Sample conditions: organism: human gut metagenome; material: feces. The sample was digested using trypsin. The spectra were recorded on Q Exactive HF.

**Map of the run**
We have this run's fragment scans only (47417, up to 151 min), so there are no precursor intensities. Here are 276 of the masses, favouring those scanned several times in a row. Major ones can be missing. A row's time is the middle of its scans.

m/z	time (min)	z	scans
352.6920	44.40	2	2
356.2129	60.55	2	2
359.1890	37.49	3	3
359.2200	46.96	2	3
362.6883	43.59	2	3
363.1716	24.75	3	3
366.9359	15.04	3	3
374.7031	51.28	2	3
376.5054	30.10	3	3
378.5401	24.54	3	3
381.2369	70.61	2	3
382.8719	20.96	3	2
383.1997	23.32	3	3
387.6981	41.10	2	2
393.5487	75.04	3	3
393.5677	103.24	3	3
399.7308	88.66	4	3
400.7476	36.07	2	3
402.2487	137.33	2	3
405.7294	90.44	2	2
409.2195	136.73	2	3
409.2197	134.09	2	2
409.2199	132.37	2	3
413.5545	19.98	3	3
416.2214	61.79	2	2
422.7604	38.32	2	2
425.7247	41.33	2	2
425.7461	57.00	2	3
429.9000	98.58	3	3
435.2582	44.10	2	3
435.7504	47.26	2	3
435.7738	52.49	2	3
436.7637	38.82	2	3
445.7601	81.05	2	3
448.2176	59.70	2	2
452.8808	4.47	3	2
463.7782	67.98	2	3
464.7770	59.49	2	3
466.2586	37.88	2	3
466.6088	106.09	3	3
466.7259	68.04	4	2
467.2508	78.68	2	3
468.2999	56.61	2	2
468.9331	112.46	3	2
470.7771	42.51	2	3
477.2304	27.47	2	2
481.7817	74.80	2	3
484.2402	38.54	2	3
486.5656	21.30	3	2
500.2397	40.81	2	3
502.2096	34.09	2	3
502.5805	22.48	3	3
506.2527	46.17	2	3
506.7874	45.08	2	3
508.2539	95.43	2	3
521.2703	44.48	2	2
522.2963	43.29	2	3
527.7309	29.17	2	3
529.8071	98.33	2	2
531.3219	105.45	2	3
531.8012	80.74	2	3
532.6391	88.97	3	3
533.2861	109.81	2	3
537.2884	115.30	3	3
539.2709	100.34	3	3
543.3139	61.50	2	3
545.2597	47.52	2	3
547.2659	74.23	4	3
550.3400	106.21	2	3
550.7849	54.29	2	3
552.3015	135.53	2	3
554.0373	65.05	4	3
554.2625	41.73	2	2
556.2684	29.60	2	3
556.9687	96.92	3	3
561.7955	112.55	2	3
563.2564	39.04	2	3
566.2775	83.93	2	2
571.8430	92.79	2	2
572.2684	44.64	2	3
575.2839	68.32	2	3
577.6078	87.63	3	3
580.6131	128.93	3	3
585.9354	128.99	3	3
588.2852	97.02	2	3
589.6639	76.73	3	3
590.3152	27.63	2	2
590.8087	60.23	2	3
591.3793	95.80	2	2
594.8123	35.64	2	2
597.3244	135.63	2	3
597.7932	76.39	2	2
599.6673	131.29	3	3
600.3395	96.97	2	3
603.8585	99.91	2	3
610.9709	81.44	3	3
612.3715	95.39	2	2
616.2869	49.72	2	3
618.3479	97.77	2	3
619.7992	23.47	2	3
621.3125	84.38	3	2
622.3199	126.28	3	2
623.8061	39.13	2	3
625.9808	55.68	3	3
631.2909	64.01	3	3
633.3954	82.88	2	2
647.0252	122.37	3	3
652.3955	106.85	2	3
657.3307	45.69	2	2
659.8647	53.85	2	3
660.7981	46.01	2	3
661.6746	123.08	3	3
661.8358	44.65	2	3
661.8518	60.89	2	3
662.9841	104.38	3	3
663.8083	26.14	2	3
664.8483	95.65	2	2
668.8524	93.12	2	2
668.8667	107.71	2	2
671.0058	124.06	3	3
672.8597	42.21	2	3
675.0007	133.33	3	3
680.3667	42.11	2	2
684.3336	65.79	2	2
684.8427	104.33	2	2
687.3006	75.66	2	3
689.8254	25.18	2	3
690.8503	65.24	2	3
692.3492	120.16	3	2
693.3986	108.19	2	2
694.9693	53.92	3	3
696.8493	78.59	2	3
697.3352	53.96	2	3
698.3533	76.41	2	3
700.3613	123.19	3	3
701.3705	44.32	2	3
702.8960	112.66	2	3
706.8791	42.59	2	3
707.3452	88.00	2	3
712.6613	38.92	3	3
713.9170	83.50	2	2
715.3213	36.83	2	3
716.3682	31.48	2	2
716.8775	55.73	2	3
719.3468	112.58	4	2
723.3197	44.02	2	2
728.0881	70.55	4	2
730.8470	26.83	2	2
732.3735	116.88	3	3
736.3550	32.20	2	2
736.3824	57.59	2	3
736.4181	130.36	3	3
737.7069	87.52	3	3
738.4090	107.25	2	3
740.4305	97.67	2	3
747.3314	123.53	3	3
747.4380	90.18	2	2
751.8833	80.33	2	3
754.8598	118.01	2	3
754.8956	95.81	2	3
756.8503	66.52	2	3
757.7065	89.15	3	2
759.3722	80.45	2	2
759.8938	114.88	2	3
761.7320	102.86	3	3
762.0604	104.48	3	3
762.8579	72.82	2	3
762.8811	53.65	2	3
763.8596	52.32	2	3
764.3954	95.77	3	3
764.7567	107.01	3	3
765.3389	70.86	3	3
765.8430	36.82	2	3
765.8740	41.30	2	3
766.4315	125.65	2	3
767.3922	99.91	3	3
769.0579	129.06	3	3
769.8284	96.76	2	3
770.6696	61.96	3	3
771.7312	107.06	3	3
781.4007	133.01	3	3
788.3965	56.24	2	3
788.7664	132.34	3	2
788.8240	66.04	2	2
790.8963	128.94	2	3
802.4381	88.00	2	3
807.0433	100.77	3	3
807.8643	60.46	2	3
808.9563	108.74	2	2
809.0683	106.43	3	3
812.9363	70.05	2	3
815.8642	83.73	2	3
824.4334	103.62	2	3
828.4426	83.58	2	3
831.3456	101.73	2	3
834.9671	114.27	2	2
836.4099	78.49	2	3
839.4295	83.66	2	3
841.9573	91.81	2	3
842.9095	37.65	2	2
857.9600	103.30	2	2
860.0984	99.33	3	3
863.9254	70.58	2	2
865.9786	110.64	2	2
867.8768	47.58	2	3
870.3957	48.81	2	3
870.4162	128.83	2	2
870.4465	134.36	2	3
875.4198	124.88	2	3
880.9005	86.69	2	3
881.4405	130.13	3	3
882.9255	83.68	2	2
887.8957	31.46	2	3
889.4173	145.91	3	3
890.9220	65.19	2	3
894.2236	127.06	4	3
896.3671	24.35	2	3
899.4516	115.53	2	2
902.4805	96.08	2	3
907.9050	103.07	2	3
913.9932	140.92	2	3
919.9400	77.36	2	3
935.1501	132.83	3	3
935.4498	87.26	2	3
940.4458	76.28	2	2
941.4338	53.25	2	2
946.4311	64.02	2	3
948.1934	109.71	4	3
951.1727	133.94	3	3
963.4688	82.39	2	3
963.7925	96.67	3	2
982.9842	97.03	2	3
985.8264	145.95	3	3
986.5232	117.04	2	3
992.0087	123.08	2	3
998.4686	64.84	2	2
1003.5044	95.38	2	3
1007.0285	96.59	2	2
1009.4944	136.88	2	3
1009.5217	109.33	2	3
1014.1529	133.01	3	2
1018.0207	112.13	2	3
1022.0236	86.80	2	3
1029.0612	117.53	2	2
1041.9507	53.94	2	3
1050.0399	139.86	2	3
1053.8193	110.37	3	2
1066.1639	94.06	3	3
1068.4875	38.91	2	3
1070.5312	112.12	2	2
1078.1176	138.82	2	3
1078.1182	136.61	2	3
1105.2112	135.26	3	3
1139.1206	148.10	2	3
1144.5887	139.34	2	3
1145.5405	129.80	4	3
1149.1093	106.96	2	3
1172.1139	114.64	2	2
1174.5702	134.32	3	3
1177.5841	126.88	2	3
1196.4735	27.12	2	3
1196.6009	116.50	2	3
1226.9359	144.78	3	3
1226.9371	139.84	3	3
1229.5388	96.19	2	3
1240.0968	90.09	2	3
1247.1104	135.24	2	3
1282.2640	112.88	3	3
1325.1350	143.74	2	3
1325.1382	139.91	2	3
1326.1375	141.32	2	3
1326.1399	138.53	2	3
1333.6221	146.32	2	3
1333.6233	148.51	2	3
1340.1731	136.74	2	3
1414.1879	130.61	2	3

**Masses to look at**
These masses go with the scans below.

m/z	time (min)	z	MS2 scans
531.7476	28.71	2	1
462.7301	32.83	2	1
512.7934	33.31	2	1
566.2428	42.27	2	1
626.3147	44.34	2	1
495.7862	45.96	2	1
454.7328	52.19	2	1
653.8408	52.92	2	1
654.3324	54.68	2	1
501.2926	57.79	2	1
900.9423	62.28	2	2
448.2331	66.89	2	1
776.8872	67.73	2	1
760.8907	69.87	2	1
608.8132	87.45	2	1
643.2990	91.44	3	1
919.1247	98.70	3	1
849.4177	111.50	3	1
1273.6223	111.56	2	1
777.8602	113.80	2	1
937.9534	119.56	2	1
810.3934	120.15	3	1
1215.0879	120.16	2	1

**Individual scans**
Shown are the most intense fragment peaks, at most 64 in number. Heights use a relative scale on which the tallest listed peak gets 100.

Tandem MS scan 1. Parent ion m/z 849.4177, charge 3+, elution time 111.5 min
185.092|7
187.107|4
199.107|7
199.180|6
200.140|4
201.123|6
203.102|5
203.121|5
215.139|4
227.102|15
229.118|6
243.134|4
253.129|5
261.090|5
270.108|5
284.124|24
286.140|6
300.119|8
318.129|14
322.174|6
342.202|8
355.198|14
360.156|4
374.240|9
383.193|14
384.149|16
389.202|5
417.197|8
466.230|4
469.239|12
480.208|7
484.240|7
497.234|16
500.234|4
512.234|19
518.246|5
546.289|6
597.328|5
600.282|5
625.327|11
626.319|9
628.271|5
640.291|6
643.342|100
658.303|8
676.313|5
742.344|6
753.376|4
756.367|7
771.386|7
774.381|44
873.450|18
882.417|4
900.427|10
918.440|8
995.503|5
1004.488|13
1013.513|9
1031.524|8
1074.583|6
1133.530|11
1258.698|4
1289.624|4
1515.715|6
Peak identities: 374.240 (y3), 546.289 (y5), 643.342 (y6), 322.174 (y6 2+), 774.381 (y7), 873.450 (y8), 1004.488 (y9), 1133.530 (y10), 1289.624 (y12), 1515.715 (y14), 203.102 (b2), 318.129 (b3), 417.197 (b4), 518.246 (b5), 676.313 (b7), 918.440 (b9), 1031.524 (b10), 625.327 (y6-H2O), 626.319 (y6-NH3), 756.367 (y7-H2O), 185.092 (b2-H2O), 300.119 (b3-H2O), 500.234 (b5-H2O), 658.303 (b7-H2O), 771.386 (b8-H2O), 900.427 (b9-H2O), 1013.513 (b10-H2O), 389.202 (a4), 199.107 (int PE-CO), 201.123 (int VT), 215.139 (int TI), 227.102 (int PE), 229.118 (int VE), 243.134 (int IE), 261.090 (int EM), 270.108 (int PGD), 284.124 (int PEG), 286.140 (int EGV), 360.156 (int VEM), 383.193 (int PEGV), 384.149 (int PGDN), 497.234 (int PGDNI), 512.234 (int PEGVE)
Plausible peptides:
- TTDVTGTIELPEGVEMVMPGDNIK [high]

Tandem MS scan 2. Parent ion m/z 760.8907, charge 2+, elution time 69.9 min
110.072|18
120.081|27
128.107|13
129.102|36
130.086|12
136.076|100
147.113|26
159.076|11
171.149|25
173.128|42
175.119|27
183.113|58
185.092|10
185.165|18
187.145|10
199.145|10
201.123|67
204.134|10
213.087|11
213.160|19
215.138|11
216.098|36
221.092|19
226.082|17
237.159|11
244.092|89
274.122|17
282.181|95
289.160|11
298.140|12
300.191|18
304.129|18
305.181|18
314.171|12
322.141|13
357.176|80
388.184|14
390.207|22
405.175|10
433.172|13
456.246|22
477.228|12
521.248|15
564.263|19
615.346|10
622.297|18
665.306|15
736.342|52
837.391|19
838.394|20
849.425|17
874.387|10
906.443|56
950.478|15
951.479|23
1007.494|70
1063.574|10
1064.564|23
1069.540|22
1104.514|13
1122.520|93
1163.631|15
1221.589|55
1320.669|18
Peak identities: 175.119 (y1), 289.160 (y3), 390.207 (y4), 521.248 (y5), 622.297 (y6), 736.342 (y7), 849.425 (y8), 906.443 (y9), 1007.494 (y10), 1122.520 (y11), 1221.589 (y12), 201.123 (b2), 300.191 (b3), 1104.514 (y11-H2O), 183.113 (b2-H2O), 282.181 (b3-H2O), 173.128 (a2), 159.076 (int TG), 171.149 (int VV-CO), 199.145 (int VV), 216.098 (int NT), 314.171 (int VVD)
Plausible peptides:
- VTVVDTGLNTMTGGR [high]
Another precursor seems to contribute: NEIVILTATSGDTGK, 2+, precursor 759.90. Ions: 147.113 (y1), 204.134 (y2), 244.092 (b2), 305.181 (y3), 357.176 (b3), 456.246 (b4), 477.228 (y5), 564.263 (y6), 665.306 (y7), 837.391 (y9), 950.478 (y10)

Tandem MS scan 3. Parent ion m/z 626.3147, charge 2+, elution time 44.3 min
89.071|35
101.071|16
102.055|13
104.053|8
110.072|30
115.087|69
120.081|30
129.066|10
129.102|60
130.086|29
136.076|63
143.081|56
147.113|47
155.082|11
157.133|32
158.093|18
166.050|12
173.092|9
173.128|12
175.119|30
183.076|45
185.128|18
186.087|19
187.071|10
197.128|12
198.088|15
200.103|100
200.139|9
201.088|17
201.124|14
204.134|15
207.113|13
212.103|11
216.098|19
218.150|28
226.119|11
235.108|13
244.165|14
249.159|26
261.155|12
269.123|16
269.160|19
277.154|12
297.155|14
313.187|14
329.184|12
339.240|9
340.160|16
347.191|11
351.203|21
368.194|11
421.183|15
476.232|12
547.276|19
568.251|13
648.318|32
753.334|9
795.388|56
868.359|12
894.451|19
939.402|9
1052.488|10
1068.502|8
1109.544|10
Peak identities: 147.113 (y1), 218.150 (y2), 347.191 (y3), 476.232 (y4), 547.276 (y5), 648.318 (y6), 795.388 (y7), 894.451 (y8), 1109.544 (y11), 143.081 (b2), 200.103 (b3), 129.102 (y1-H2O), 130.086 (y1-NH3), 200.139 (y2-H2O), 201.124 (y2-NH3), 329.184 (y3-H2O), 340.160 (b5-H2O), 115.087 (a2), 101.071 (int AG-CO), 129.066 (int AG), 155.082 (int TA-H2O), 173.092 (int TA), 183.076 (int AE-H2O), 186.087 (int AGG), 198.088 (int GGT-H2O), 201.088 (int AE), 216.098 (int GGT), 102.055 (E immonium), 120.081 (F immonium)
Plausible peptides:
- AAGGTVFTAEEAK [high]

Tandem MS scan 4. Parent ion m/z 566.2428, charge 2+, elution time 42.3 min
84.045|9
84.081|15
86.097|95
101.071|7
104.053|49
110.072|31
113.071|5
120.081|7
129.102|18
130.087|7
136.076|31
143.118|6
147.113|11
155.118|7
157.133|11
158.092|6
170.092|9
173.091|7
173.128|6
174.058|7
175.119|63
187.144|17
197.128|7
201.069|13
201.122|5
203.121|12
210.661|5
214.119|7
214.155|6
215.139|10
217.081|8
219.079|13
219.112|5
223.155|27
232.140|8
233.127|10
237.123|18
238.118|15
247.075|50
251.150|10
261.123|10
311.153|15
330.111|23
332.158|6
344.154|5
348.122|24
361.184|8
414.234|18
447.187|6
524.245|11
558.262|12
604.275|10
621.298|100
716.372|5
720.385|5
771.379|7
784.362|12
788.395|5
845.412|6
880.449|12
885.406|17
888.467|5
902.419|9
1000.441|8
Peak identities: 175.119 (y1), 361.184 (y3), 524.245 (y4), 621.298 (y5), 311.153 (y5 2+), 784.362 (y6), 885.406 (y7), 1000.441 (y8), 247.075 (b2), 348.122 (b3), 158.092 (y1-NH3), 344.154 (y3-NH3), 604.275 (y5-NH3), 330.111 (b3-H2O), 219.079 (a2), 217.081 (int DT), 233.127 (int YP-CO), 261.123 (int YP), 332.158 (int PYA), 447.187 (int PYAD), 104.053 (M immonium), 136.076 (Y immonium)
Plausible peptides:
- MDTYPYADR [high]

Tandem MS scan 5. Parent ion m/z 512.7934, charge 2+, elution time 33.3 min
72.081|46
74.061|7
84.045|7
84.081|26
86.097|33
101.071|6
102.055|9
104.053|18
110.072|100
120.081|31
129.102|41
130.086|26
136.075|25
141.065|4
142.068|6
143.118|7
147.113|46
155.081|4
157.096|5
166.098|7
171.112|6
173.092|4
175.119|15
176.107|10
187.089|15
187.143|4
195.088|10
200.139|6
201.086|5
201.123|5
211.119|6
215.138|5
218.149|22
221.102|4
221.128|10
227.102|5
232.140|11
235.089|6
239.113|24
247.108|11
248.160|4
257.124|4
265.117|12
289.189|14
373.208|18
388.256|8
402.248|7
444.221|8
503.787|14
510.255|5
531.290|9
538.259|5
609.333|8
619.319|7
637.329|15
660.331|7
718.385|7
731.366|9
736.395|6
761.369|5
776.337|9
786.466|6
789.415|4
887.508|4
Peak identities: no ion series assigned
Plausible peptides: unassigned

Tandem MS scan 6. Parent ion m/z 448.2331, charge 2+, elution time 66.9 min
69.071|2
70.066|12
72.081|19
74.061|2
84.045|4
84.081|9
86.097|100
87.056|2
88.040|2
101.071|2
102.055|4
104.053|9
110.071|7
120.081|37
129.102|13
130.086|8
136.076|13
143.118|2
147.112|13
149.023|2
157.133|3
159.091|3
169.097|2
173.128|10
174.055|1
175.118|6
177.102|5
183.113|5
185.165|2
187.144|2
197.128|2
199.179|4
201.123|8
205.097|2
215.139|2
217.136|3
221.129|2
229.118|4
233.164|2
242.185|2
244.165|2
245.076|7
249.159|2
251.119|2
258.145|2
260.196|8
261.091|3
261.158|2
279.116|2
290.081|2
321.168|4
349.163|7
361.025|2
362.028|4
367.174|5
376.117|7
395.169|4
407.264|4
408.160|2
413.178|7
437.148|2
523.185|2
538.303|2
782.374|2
Peak identities: 147.112 (y1), 260.196 (y2), 407.264 (y3), 538.303 (y4), 782.374 (y6), 229.118 (b2), 129.102 (y1-H2O), 130.086 (y1-NH3), 242.185 (y2-H2O), 201.123 (a2), 233.164 (int FL-CO), 245.076 (int DE), 251.119 (int MF-CO), 261.091 (int EM), 261.158 (int FL), 279.116 (int MF), 376.117 (int DEM), 408.160 (int EMF), 523.185 (int DEMF), 84.045 (E-H2O immonium), 84.081 (K-NH3 immonium), 86.097 (L/I immonium), 88.040 (D immonium), 102.055 (E immonium), 104.053 (M immonium), 120.081 (F immonium)
Plausible peptides:
- LDEMFLK [high]

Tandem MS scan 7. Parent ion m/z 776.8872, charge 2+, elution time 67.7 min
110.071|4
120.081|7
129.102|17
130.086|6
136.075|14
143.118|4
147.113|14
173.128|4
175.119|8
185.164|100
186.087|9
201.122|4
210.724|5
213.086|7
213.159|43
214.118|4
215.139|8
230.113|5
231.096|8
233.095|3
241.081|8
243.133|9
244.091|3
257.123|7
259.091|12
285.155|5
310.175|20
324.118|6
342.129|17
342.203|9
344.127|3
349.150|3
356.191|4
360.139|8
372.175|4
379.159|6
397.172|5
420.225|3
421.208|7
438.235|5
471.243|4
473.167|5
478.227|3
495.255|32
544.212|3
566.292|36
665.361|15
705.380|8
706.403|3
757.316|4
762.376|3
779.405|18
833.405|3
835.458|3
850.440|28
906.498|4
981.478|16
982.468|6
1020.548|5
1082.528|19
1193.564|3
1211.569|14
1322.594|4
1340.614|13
Peak identities: 147.113 (y1), 310.175 (y2), 438.235 (y3), 495.255 (y4), 566.292 (y5), 665.361 (y6), 779.405 (y7), 850.440 (y8), 981.478 (y9), 1082.528 (y10), 1211.569 (y11), 1340.614 (y12), 213.159 (b2), 342.203 (b3), 471.243 (b4), 129.102 (y1-H2O), 130.086 (y1-NH3), 420.225 (y3-H2O), 421.208 (y3-NH3), 478.227 (y4-NH3), 762.376 (y7-NH3), 1193.564 (y11-H2O), 1322.594 (y12-H2O), 185.164 (a2), 186.087 (int AN), 213.086 (int ET-H2O), 214.118 (int NV), 215.139 (int IE-CO), 231.096 (int ET), 233.095 (int TM), 241.081 (int EE-H2O), 243.133 (int IE), 257.123 (int AGQ), 259.091 (int EE), 285.155 (int ANV), 342.129 (int EET-H2O), 349.150 (int GQY), 356.191 (int ANVA), 360.139 (int EET), 372.175 (int IEE), 136.075 (Y immonium)
Plausible peptides:
- VIEETMANVAGQYK [high]

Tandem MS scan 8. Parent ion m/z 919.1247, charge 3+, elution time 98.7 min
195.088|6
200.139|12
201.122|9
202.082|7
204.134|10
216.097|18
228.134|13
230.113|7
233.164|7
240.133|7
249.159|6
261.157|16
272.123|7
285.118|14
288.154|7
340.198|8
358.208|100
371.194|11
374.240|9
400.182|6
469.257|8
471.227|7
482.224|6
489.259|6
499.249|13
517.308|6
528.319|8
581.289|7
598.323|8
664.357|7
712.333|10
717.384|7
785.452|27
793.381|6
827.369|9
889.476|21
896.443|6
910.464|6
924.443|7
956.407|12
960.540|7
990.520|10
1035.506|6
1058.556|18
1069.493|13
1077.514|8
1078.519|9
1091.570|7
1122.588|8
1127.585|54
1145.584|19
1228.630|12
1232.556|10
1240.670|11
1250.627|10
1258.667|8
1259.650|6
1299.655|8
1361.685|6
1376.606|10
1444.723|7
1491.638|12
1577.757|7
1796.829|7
Peak identities: 204.134 (y2), 261.157 (y3), 358.208 (y4), 528.319 (y6), 889.476 (y9), 990.520 (y10), 1091.570 (y11), 1228.630 (y12), 1299.655 (y13), 1577.757 (y15), 896.443 (y17 2+), 1077.514 (y21 2+), 288.154 (b3), 340.198 (y4-H2O), 1444.723 (y14-H2O), 471.227 (b5-H2O), 216.097 (int GGT), 228.134 (int LGG)
Plausible peptides:
- SVTNSLGGTFTLDYAHTTPTYGLPGGK [high]

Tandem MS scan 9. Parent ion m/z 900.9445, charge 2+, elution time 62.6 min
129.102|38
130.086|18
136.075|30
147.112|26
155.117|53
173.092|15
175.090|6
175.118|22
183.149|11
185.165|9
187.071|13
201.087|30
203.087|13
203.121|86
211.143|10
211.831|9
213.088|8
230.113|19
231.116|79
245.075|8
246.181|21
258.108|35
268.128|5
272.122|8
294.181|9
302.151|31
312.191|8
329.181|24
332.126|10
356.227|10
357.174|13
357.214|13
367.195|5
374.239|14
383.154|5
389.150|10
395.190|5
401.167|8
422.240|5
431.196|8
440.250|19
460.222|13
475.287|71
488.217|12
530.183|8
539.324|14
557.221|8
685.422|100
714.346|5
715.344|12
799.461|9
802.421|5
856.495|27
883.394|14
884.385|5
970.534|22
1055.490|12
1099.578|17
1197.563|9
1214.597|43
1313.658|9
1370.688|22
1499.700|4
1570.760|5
Peak identities: 147.112 (y1), 246.181 (y2), 374.239 (y3), 475.287 (y4), 685.422 (y6), 799.461 (y7), 856.495 (y8), 970.534 (y9), 1099.578 (y10), 1214.597 (y11), 1313.658 (y12), 1370.688 (y13), 1570.760 (y15), 231.116 (b2), 302.151 (b3), 431.196 (b4), 488.217 (b5), 129.102 (y1-H2O), 130.086 (y1-NH3), 356.227 (y3-H2O), 357.214 (y3-NH3), 1197.563 (y11-NH3), 203.121 (a2), 460.222 (a5), 173.092 (int AE-CO), 183.149 (int PI-CO), 187.071 (int EG), 201.087 (int AE), 211.143 (int PI), 230.113 (int TQ), 245.075 (int DE), 258.108 (int AEG), 272.122 (int GVD), 294.181 (int PIT-H2O), 312.191 (int PIT), 329.181 (int TQV), 332.126 (int MAE), 357.174 (int AEGV), 389.150 (int MAEG), 401.167 (int EGVD), 440.250 (int PITQ)
Plausible peptides:
- VMAEGVDENGNPITQVK [high]

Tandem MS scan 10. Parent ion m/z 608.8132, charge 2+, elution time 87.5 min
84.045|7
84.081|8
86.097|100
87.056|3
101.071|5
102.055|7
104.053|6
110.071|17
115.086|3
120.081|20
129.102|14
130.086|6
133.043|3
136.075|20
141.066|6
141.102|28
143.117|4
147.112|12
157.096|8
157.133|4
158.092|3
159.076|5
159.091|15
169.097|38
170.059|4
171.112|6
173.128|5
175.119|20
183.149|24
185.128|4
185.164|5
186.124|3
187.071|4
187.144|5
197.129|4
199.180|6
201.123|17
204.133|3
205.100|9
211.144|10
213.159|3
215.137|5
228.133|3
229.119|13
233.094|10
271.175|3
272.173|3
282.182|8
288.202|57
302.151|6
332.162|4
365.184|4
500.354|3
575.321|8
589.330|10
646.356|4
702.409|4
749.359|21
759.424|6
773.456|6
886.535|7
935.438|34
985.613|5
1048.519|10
Peak identities: 175.119 (y1), 288.202 (y2), 589.330 (y5), 749.359 (y6), 935.438 (y7), 1048.519 (y8), 169.097 (b2), 282.182 (b3), 158.092 (y1-NH3), 271.175 (y2-NH3), 141.102 (a2), 183.149 (int PL-CO), 201.123 (int DL-CO), 211.144 (int PL), 229.119 (int DL), 86.097 (L/I immonium), 133.043 (C(cam) immonium), 159.091 (W immonium)
Plausible peptides:
- APLWC(cam)SVDLR [medium]
- APIWC(cam)SVDLR [very low]
The I/L forms fit the peaks equally well.

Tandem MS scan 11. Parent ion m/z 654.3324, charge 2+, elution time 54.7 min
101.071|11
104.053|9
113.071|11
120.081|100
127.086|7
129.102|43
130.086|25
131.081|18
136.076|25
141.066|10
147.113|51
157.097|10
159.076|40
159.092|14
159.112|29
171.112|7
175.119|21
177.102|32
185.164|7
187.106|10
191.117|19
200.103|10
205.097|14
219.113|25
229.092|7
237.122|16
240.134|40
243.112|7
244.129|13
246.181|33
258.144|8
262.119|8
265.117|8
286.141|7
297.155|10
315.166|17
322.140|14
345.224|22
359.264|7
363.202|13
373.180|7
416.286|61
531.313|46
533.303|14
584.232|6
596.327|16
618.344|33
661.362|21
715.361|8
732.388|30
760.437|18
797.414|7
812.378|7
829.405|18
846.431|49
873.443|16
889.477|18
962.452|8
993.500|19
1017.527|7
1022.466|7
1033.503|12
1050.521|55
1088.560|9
Peak identities: 147.113 (y1), 246.181 (y2), 359.264 (y3), 416.286 (y4), 531.313 (y5), 618.344 (y6), 732.388 (y7), 846.431 (y8), 993.500 (y9), 1050.521 (y10), 159.076 (b2), 258.144 (b3), 315.166 (b4), 129.102 (y1-H2O), 130.086 (y1-NH3), 715.361 (y7-NH3), 829.405 (y8-NH3), 1033.503 (y10-NH3), 141.066 (b2-H2O), 240.134 (b3-H2O), 297.155 (b4-H2O), 131.081 (a2), 157.097 (int VG), 159.112 (int SV-CO), 171.112 (int GI), 177.102 (int GF-CO), 187.106 (int SV), 205.097 (int GF), 229.092 (int NN), 244.129 (int SVG), 262.119 (int FN), 286.141 (int N(deam)GI), 120.081 (F immonium)
Plausible peptides:
- ASVGFNNSN(deam)GIVK [high]

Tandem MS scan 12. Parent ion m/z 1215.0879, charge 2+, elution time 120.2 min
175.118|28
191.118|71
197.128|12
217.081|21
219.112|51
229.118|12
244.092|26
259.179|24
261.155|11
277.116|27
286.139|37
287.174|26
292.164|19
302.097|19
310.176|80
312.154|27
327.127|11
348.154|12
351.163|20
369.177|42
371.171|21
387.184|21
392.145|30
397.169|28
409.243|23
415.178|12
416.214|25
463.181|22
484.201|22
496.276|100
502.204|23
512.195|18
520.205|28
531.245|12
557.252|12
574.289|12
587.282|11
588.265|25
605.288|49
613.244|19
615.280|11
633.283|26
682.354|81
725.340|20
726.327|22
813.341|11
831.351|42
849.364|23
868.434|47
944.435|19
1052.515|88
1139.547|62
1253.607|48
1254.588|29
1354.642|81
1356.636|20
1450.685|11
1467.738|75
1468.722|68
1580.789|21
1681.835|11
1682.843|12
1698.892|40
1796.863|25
Peak identities: 310.176 (y2), 409.243 (y3), 496.276 (y4), 682.354 (y5), 868.434 (y6), 1052.515 (y8), 1139.547 (y9), 1253.607 (y10), 1354.642 (y11), 1467.738 (y12), 1580.789 (y13), 1681.835 (y14), 1796.863 (y15), 219.112 (b2), 348.154 (b3), 463.181 (b4), 520.205 (b5), 633.283 (b6), 849.364 (b8), 292.164 (y2-H2O), 1450.685 (y12-NH3), 615.280 (b6-H2O), 831.351 (b8-H2O), 944.435 (b9-H2O), 191.118 (a2), 605.288 (a6), 217.081 (int DT), 229.118 (int ID), 277.116 (int FE), 286.139 (int DGI), 302.097 (int EDG), 371.171 (int PSW), 387.184 (int GIDT), 392.145 (int FED), 416.214 (int LTNS), 557.252 (int PSWW), 1682.843 (y14 isotope)
Plausible peptides:
- AFEDGIDTILTNSPSWWSVYK [high]

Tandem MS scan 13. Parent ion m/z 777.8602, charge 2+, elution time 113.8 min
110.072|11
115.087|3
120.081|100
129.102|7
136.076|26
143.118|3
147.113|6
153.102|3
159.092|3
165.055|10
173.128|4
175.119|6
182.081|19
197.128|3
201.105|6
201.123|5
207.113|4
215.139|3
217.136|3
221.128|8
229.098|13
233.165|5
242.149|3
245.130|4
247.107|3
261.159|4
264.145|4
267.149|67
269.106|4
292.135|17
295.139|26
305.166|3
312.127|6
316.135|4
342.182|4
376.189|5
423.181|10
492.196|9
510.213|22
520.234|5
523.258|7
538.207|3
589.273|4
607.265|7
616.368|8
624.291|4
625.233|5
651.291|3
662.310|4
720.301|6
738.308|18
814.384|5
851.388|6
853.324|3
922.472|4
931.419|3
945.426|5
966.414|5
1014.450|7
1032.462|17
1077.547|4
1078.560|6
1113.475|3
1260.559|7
Peak identities: 182.081 (y1), 295.139 (b2), 523.258 (b4), 814.384 (b7), 945.426 (b8), 1032.462 (b9), 1260.559 (b11), 1014.450 (b9-H2O), 267.149 (a2), 217.136 (int ML-CO), 233.165 (int FL-CO), 245.130 (int ML), 261.159 (int FL), 269.106 (int HM), 316.135 (int MSP), 342.182 (int PML), 376.189 (int FLD), 423.181 (int PGHM), 510.213 (int PGHMS), 607.265 (int PGHMSP), 110.072 (H immonium), 120.081 (F immonium), 136.076 (Y immonium)
Plausible peptides:
- FFLDPGHMSPMLY [high]

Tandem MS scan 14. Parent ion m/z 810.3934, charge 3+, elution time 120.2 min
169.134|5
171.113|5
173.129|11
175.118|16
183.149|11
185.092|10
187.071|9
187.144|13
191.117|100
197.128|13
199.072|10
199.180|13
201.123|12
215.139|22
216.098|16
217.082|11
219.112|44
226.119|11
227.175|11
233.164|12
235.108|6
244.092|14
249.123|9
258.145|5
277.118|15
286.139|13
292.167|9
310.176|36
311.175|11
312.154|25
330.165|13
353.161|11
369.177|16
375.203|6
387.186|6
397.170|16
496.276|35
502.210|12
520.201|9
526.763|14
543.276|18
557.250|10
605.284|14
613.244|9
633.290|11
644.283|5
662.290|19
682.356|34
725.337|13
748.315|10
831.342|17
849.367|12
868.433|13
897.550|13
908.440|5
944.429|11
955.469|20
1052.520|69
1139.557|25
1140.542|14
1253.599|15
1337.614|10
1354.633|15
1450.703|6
The same neutral mass as scan 12, at another charge and at about the same time. Shared peaks include scan 12's y2, y4, y5, y6, y8, y9, y10 and y11.
Peak identities: 310.176 (y2), 496.276 (y4), 682.356 (y5), 868.433 (y6), 955.469 (y7), 1052.520 (y8), 526.763 (y8 2+), 1139.557 (y9), 1253.599 (y10), 1354.633 (y11), 219.112 (b2), 520.201 (b5), 633.290 (b6), 748.315 (b7), 849.367 (b8), 292.167 (y2-H2O), 1337.614 (y11-NH3), 1450.703 (y12-NH3), 831.342 (b8-H2O), 944.429 (b9-H2O), 191.117 (a2), 171.113 (int GI), 185.092 (int SP), 187.144 (int TI-CO), 197.128 (int TI-H2O), 199.072 (int DT-H2O), 199.180 (int IL-CO), 215.139 (int TI), 216.098 (int TN), 217.082 (int DT), 227.175 (int IL), 249.123 (int FE-CO), 277.118 (int FE), 286.139 (int DGI), 312.154 (int IDT-H2O), 330.165 (int IDT), 387.186 (int GIDT), 557.250 (int PSWW), 644.283 (int PSWWS)
Plausible peptides:
- AFEDGIDTILTNSPSWWSVYK [high]

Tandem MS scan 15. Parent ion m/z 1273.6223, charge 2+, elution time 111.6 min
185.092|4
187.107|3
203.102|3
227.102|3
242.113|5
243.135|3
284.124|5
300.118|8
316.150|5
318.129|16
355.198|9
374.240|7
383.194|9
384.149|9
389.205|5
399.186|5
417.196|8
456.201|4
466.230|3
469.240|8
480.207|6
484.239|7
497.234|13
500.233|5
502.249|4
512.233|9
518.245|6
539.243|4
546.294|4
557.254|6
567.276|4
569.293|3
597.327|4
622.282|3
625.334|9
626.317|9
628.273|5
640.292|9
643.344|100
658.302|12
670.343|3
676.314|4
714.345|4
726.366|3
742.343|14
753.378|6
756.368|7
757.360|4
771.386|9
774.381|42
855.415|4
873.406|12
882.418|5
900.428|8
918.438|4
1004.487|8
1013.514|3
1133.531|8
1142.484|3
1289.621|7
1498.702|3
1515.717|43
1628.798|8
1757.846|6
Same neutral mass as scan 1, in a different charge state and at about the same time. Recurring here: that scan's b9, y3, y6, y7, y9, y10, y12 and y14.
Peak identities: 374.240 (y3), 643.344 (y6), 774.381 (y7), 1004.487 (y9), 1133.531 (y10), 1289.621 (y12), 1515.717 (y14), 1628.798 (y15), 1757.846 (y16), 203.102 (b2), 318.129 (b3), 417.196 (b4), 518.245 (b5), 676.314 (b7), 918.438 (b9), 625.334 (y6-H2O), 626.317 (y6-NH3), 756.368 (y7-H2O), 757.360 (y7-NH3), 1498.702 (y14-NH3), 185.092 (b2-H2O), 300.118 (b3-H2O), 399.186 (b4-H2O), 500.233 (b5-H2O), 557.254 (b6-H2O), 658.302 (b7-H2O), 771.386 (b8-H2O), 900.428 (b9-H2O), 1013.514 (b10-H2O), 389.205 (a4), 227.102 (int PE), 243.135 (int IE), 284.124 (int PEG), 316.150 (int TDV), 383.194 (int PEGV), 384.149 (int PGDN), 497.234 (int PGDNI), 512.233 (int PEGVE)
Plausible peptides:
- TTDVTGTIELPEGVEMVMPGDNIK [high]

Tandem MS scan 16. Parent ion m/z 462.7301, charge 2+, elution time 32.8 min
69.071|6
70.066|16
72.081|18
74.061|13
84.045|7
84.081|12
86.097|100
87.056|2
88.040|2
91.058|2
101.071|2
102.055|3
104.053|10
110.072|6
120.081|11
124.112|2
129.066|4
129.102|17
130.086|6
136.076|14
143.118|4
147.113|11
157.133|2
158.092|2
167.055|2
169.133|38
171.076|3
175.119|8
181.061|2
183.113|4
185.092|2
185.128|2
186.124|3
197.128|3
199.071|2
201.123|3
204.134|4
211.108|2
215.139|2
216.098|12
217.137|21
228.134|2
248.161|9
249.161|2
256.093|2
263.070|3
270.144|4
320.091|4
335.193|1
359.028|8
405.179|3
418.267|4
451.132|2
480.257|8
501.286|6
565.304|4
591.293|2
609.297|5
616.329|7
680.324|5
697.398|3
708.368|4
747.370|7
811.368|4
Peak identities: 147.113 (y1), 248.161 (y2), 418.267 (y4), 565.304 (y5), 680.324 (y6), 811.368 (y7), 129.102 (y1-H2O), 130.086 (y1-NH3), 201.123 (y4-NH3 2+), 616.329 (y6-CH4SO), 747.370 (y7-CH4SO), 217.137 (a2), 320.091 (int DM(ox)G), 451.132 (int MDM(ox)G), 74.061 (T immonium), 84.081 (K-NH3 immonium), 86.097 (L/I immonium), 88.040 (D immonium), 104.053 (M immonium)
Plausible peptides:
- IMDM(ox)GITK [high]

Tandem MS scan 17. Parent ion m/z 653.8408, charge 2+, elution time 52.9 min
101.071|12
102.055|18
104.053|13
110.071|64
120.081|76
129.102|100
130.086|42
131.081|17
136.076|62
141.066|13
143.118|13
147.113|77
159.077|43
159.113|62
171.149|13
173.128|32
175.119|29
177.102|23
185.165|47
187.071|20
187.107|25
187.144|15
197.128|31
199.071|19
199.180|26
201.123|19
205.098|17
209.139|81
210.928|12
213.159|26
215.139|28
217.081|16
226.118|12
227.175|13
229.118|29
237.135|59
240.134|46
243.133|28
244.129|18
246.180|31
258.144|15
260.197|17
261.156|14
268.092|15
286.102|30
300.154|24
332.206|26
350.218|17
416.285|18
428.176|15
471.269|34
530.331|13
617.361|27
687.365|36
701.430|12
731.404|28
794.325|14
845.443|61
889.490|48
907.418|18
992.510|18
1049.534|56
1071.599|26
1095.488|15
Compared with scan 11, the neutral mass is about 0.98 Da lighter. The peaks in common include that scan's b2, b3, y1, y2 and y4. Shifted by that mass: scan 11's y5 to 530.331, y6 to 617.361, y7 to 731.404, y8 to 845.443, y9 to 992.510.
Peak identities: 147.113 (y1), 246.180 (y2), 416.285 (y4), 530.331 (y5), 617.361 (y6), 731.404 (y7), 845.443 (y8), 992.510 (y9), 1049.534 (y10), 159.077 (b2), 258.144 (b3), 129.102 (y1-H2O), 130.086 (y1-NH3), 141.066 (b2-H2O), 240.134 (b3-H2O), 131.081 (a2), 226.118 (int SVG-H2O), 244.129 (int SVG), 120.081 (F immonium)
Plausible peptides:
- ASVGFNNSNGIVK [high]

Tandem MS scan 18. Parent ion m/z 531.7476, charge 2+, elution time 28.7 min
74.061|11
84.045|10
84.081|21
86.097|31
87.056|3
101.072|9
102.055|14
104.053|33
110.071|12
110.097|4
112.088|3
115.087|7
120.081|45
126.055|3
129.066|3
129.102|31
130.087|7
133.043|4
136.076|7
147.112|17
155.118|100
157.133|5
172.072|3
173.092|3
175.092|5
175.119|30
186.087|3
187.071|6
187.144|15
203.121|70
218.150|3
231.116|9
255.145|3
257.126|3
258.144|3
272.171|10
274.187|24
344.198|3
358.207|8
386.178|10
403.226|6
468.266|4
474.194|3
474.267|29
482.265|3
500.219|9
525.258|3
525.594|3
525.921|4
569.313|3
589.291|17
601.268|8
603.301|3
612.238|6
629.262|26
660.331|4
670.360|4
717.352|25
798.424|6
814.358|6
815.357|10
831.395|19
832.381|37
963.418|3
Peak identities: 175.119 (y1), 274.187 (y2), 403.226 (y3), 474.267 (y4), 589.291 (y5), 660.331 (y6), 717.352 (y7), 832.381 (y8), 963.418 (y9), 231.116 (b2), 815.357 (y8-NH3), 203.121 (a2), 84.045 (E-H2O immonium), 102.055 (E immonium), 104.053 (M immonium), 112.088 (R-NH3 immonium)
Plausible peptides:
- VMN(deam)GADAEVR [high]

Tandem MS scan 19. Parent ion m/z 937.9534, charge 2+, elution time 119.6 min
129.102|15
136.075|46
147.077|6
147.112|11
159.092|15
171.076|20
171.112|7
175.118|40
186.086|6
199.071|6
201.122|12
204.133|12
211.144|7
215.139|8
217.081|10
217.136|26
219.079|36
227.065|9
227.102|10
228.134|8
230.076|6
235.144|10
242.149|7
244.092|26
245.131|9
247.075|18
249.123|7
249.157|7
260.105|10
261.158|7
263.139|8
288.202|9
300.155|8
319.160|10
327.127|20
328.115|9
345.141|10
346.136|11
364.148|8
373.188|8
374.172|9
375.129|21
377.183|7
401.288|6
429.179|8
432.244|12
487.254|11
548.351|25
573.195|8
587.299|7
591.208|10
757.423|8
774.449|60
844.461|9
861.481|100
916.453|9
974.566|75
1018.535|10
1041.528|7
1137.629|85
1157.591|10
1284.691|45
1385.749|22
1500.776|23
Peak identities: 175.118 (y1), 288.202 (y2), 401.288 (y3), 548.351 (y4), 774.449 (y6), 861.481 (y7), 974.566 (y8), 1137.629 (y9), 1284.691 (y10), 1385.749 (y11), 1500.776 (y12), 247.075 (b2), 375.129 (b3), 591.208 (b5), 757.423 (y6-NH3), 844.461 (y7-NH3), 573.195 (b5-H2O), 219.079 (a2), 199.071 (int DT-H2O), 201.122 (int LS), 217.081 (int DT), 227.102 (int PE), 244.092 (int QD), 249.123 (int TF), 260.105 (int MQ), 261.158 (int FL), 327.127 (int QDT-H2O), 345.141 (int QDT), 364.148 (int DTF), 374.172 (int PEF), 487.254 (int PEFL), 136.075 (Y immonium)
Plausible peptides:
- DMQDTFYLSPEFLLR [high]

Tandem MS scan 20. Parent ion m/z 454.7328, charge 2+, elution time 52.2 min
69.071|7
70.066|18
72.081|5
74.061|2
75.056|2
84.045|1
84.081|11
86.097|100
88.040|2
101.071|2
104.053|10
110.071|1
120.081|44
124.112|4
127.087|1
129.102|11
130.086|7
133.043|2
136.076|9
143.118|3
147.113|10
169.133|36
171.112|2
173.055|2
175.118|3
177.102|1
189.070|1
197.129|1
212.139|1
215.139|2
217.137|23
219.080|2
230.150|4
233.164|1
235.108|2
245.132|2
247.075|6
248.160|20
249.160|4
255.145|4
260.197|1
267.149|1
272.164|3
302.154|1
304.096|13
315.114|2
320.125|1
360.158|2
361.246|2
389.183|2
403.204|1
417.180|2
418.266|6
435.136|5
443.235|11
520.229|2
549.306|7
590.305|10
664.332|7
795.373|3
Against scan 16, this peptide measures about 15.99 Da lighter. Recurring here: that scan's y1, y2 and y4. Shifted by that mass: scan 16's y5 to 549.306, y6 to 664.332, y7 to 795.373.
Peak identities: 147.113 (y1), 248.160 (y2), 361.246 (y3), 418.266 (y4), 549.306 (y5), 664.332 (y6), 795.373 (y7), 245.132 (b2), 360.158 (b3), 129.102 (y1-H2O), 130.086 (y1-NH3), 230.150 (y2-H2O), 389.183 (y7-H2O 2+), 217.137 (a2), 143.118 (int GI-CO), 171.112 (int GI), 189.070 (int MG), 197.129 (int IT-H2O), 215.139 (int IT), 219.080 (int MD-CO), 247.075 (int MD), 302.154 (int MGI), 304.096 (int DMG), 403.204 (int MGIT), 417.180 (int DMGI), 435.136 (int MDMG), 74.061 (T immonium), 84.081 (K-NH3 immonium), 86.097 (L/I immonium), 88.040 (D immonium), 104.053 (M immonium)
Plausible peptides:
- IMDMGITK [high]

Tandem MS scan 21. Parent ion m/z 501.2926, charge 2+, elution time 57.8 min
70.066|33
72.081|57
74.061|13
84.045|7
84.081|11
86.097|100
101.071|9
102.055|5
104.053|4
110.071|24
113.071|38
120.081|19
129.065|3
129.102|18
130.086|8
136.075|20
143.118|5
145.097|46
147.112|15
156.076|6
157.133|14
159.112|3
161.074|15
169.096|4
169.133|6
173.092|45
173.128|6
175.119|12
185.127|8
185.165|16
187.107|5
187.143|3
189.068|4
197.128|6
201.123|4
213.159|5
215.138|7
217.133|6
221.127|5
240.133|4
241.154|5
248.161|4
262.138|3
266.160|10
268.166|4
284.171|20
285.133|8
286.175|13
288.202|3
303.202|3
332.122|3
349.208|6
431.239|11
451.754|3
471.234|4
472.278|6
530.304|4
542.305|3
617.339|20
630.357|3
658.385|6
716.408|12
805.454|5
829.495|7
Peak identities: 147.112 (y1), 284.171 (y2), 431.239 (y3), 530.304 (y4), 617.339 (y5), 716.408 (y6), 829.495 (y7), 173.092 (b2), 286.175 (b3), 472.278 (b5), 129.102 (y1-H2O), 130.086 (y1-NH3), 266.160 (y2-H2O), 268.166 (b3-H2O), 74.061 (a1), 145.097 (a2), 157.133 (int AL-CO), 159.112 (int VS-CO), 169.096 (int VS-H2O), 185.127 (int AL), 185.165 (int LV-CO), 187.107 (int VS), 213.159 (int LV), 285.133 (int FH), 471.234 (int SVFH), 72.081 (V immonium), 84.081 (K-NH3 immonium), 86.097 (L/I immonium), 110.071 (H immonium), 120.081 (F immonium)
Plausible peptides:
- TALVSVFHK [high]

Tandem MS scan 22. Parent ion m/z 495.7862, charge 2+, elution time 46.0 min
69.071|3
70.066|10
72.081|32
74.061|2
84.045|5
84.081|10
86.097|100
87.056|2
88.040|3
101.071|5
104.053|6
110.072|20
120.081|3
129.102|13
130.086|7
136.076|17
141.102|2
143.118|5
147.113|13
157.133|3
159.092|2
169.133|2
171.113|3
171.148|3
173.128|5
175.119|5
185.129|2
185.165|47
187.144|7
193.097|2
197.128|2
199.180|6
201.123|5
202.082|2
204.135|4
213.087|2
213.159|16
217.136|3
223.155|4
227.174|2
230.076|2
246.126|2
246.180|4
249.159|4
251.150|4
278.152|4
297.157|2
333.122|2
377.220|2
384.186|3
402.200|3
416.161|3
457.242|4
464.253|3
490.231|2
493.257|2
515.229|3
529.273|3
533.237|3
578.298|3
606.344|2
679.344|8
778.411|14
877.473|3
Peak identities: 147.113 (y1), 246.180 (y2), 377.220 (y3), 464.253 (y4), 578.298 (y5), 679.344 (y6), 778.411 (y7), 877.473 (y8), 213.159 (b2), 129.102 (y1-H2O), 130.086 (y1-NH3), 185.165 (a2), 173.128 (int VT-CO), 201.123 (int VT), 202.082 (int NS), 333.122 (int NSM), 402.200 (int VTNS), 72.081 (V immonium), 74.061 (T immonium), 84.081 (K-NH3 immonium), 86.097 (L/I immonium), 87.056 (N immonium), 104.053 (M immonium)
Plausible peptides:
- IVVTNSMVK [high]

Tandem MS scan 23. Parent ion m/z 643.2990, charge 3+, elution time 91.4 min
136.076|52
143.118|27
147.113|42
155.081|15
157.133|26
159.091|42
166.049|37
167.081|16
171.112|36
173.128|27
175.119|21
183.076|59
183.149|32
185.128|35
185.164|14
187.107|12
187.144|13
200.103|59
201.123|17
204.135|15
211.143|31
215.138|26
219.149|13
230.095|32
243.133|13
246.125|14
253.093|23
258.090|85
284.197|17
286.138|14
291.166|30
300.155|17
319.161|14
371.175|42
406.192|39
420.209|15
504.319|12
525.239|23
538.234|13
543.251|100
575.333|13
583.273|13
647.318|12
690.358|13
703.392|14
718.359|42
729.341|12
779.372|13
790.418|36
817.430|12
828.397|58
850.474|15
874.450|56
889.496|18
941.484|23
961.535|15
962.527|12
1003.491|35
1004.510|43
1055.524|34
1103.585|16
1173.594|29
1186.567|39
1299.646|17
Peak identities: 147.113 (y1), 291.166 (y3), 406.192 (y4), 543.251 (y5), 828.397 (y7), 941.484 (y8), 1055.524 (y9), 1186.567 (y10), 1299.646 (y11), 200.103 (b2), 525.239 (y5-H2O), 183.076 (b2-NH3), 371.175 (int PC(cam)I), 729.341 (int PC(cam)IMNL), 159.091 (W immonium)
Plausible peptides:
- AQGDPC(cam)IMNLWVHDGSK [high]

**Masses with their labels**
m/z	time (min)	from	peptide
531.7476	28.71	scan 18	VMN(deam)GADAEVR
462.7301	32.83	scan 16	IMDM(ox)GITK
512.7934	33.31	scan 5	unknown
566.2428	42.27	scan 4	MDTYPYADR
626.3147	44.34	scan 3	AAGGTVFTAEEAK
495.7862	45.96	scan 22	IVVTNSMVK
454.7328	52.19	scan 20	IMDMGITK
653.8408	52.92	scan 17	ASVGFNNSNGIVK
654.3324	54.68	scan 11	ASVGFNNSN(deam)GIVK
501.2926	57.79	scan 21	TALVSVFHK
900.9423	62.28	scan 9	VMAEGVDENGNPITQVK
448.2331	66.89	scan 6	LDEMFLK
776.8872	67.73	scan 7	VIEETMANVAGQYK
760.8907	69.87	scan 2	VTVVDTGLNTMTGGR
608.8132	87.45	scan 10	APLWC(cam)SVDLR (I or L uncertain)
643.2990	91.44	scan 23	AQGDPC(cam)IMNLWVHDGSK
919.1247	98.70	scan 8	SVTNSLGGTFTLDYAHTTPTYGLPGGK
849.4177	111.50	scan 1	TTDVTGTIELPEGVEMVMPGDNIK
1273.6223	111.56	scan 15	TTDVTGTIELPEGVEMVMPGDNIK
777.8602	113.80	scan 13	FFLDPGHMSPMLY
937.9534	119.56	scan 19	DMQDTFYLSPEFLLR
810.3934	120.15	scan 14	AFEDGIDTILTNSPSWWSVYK
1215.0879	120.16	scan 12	AFEDGIDTILTNSPSWWSVYK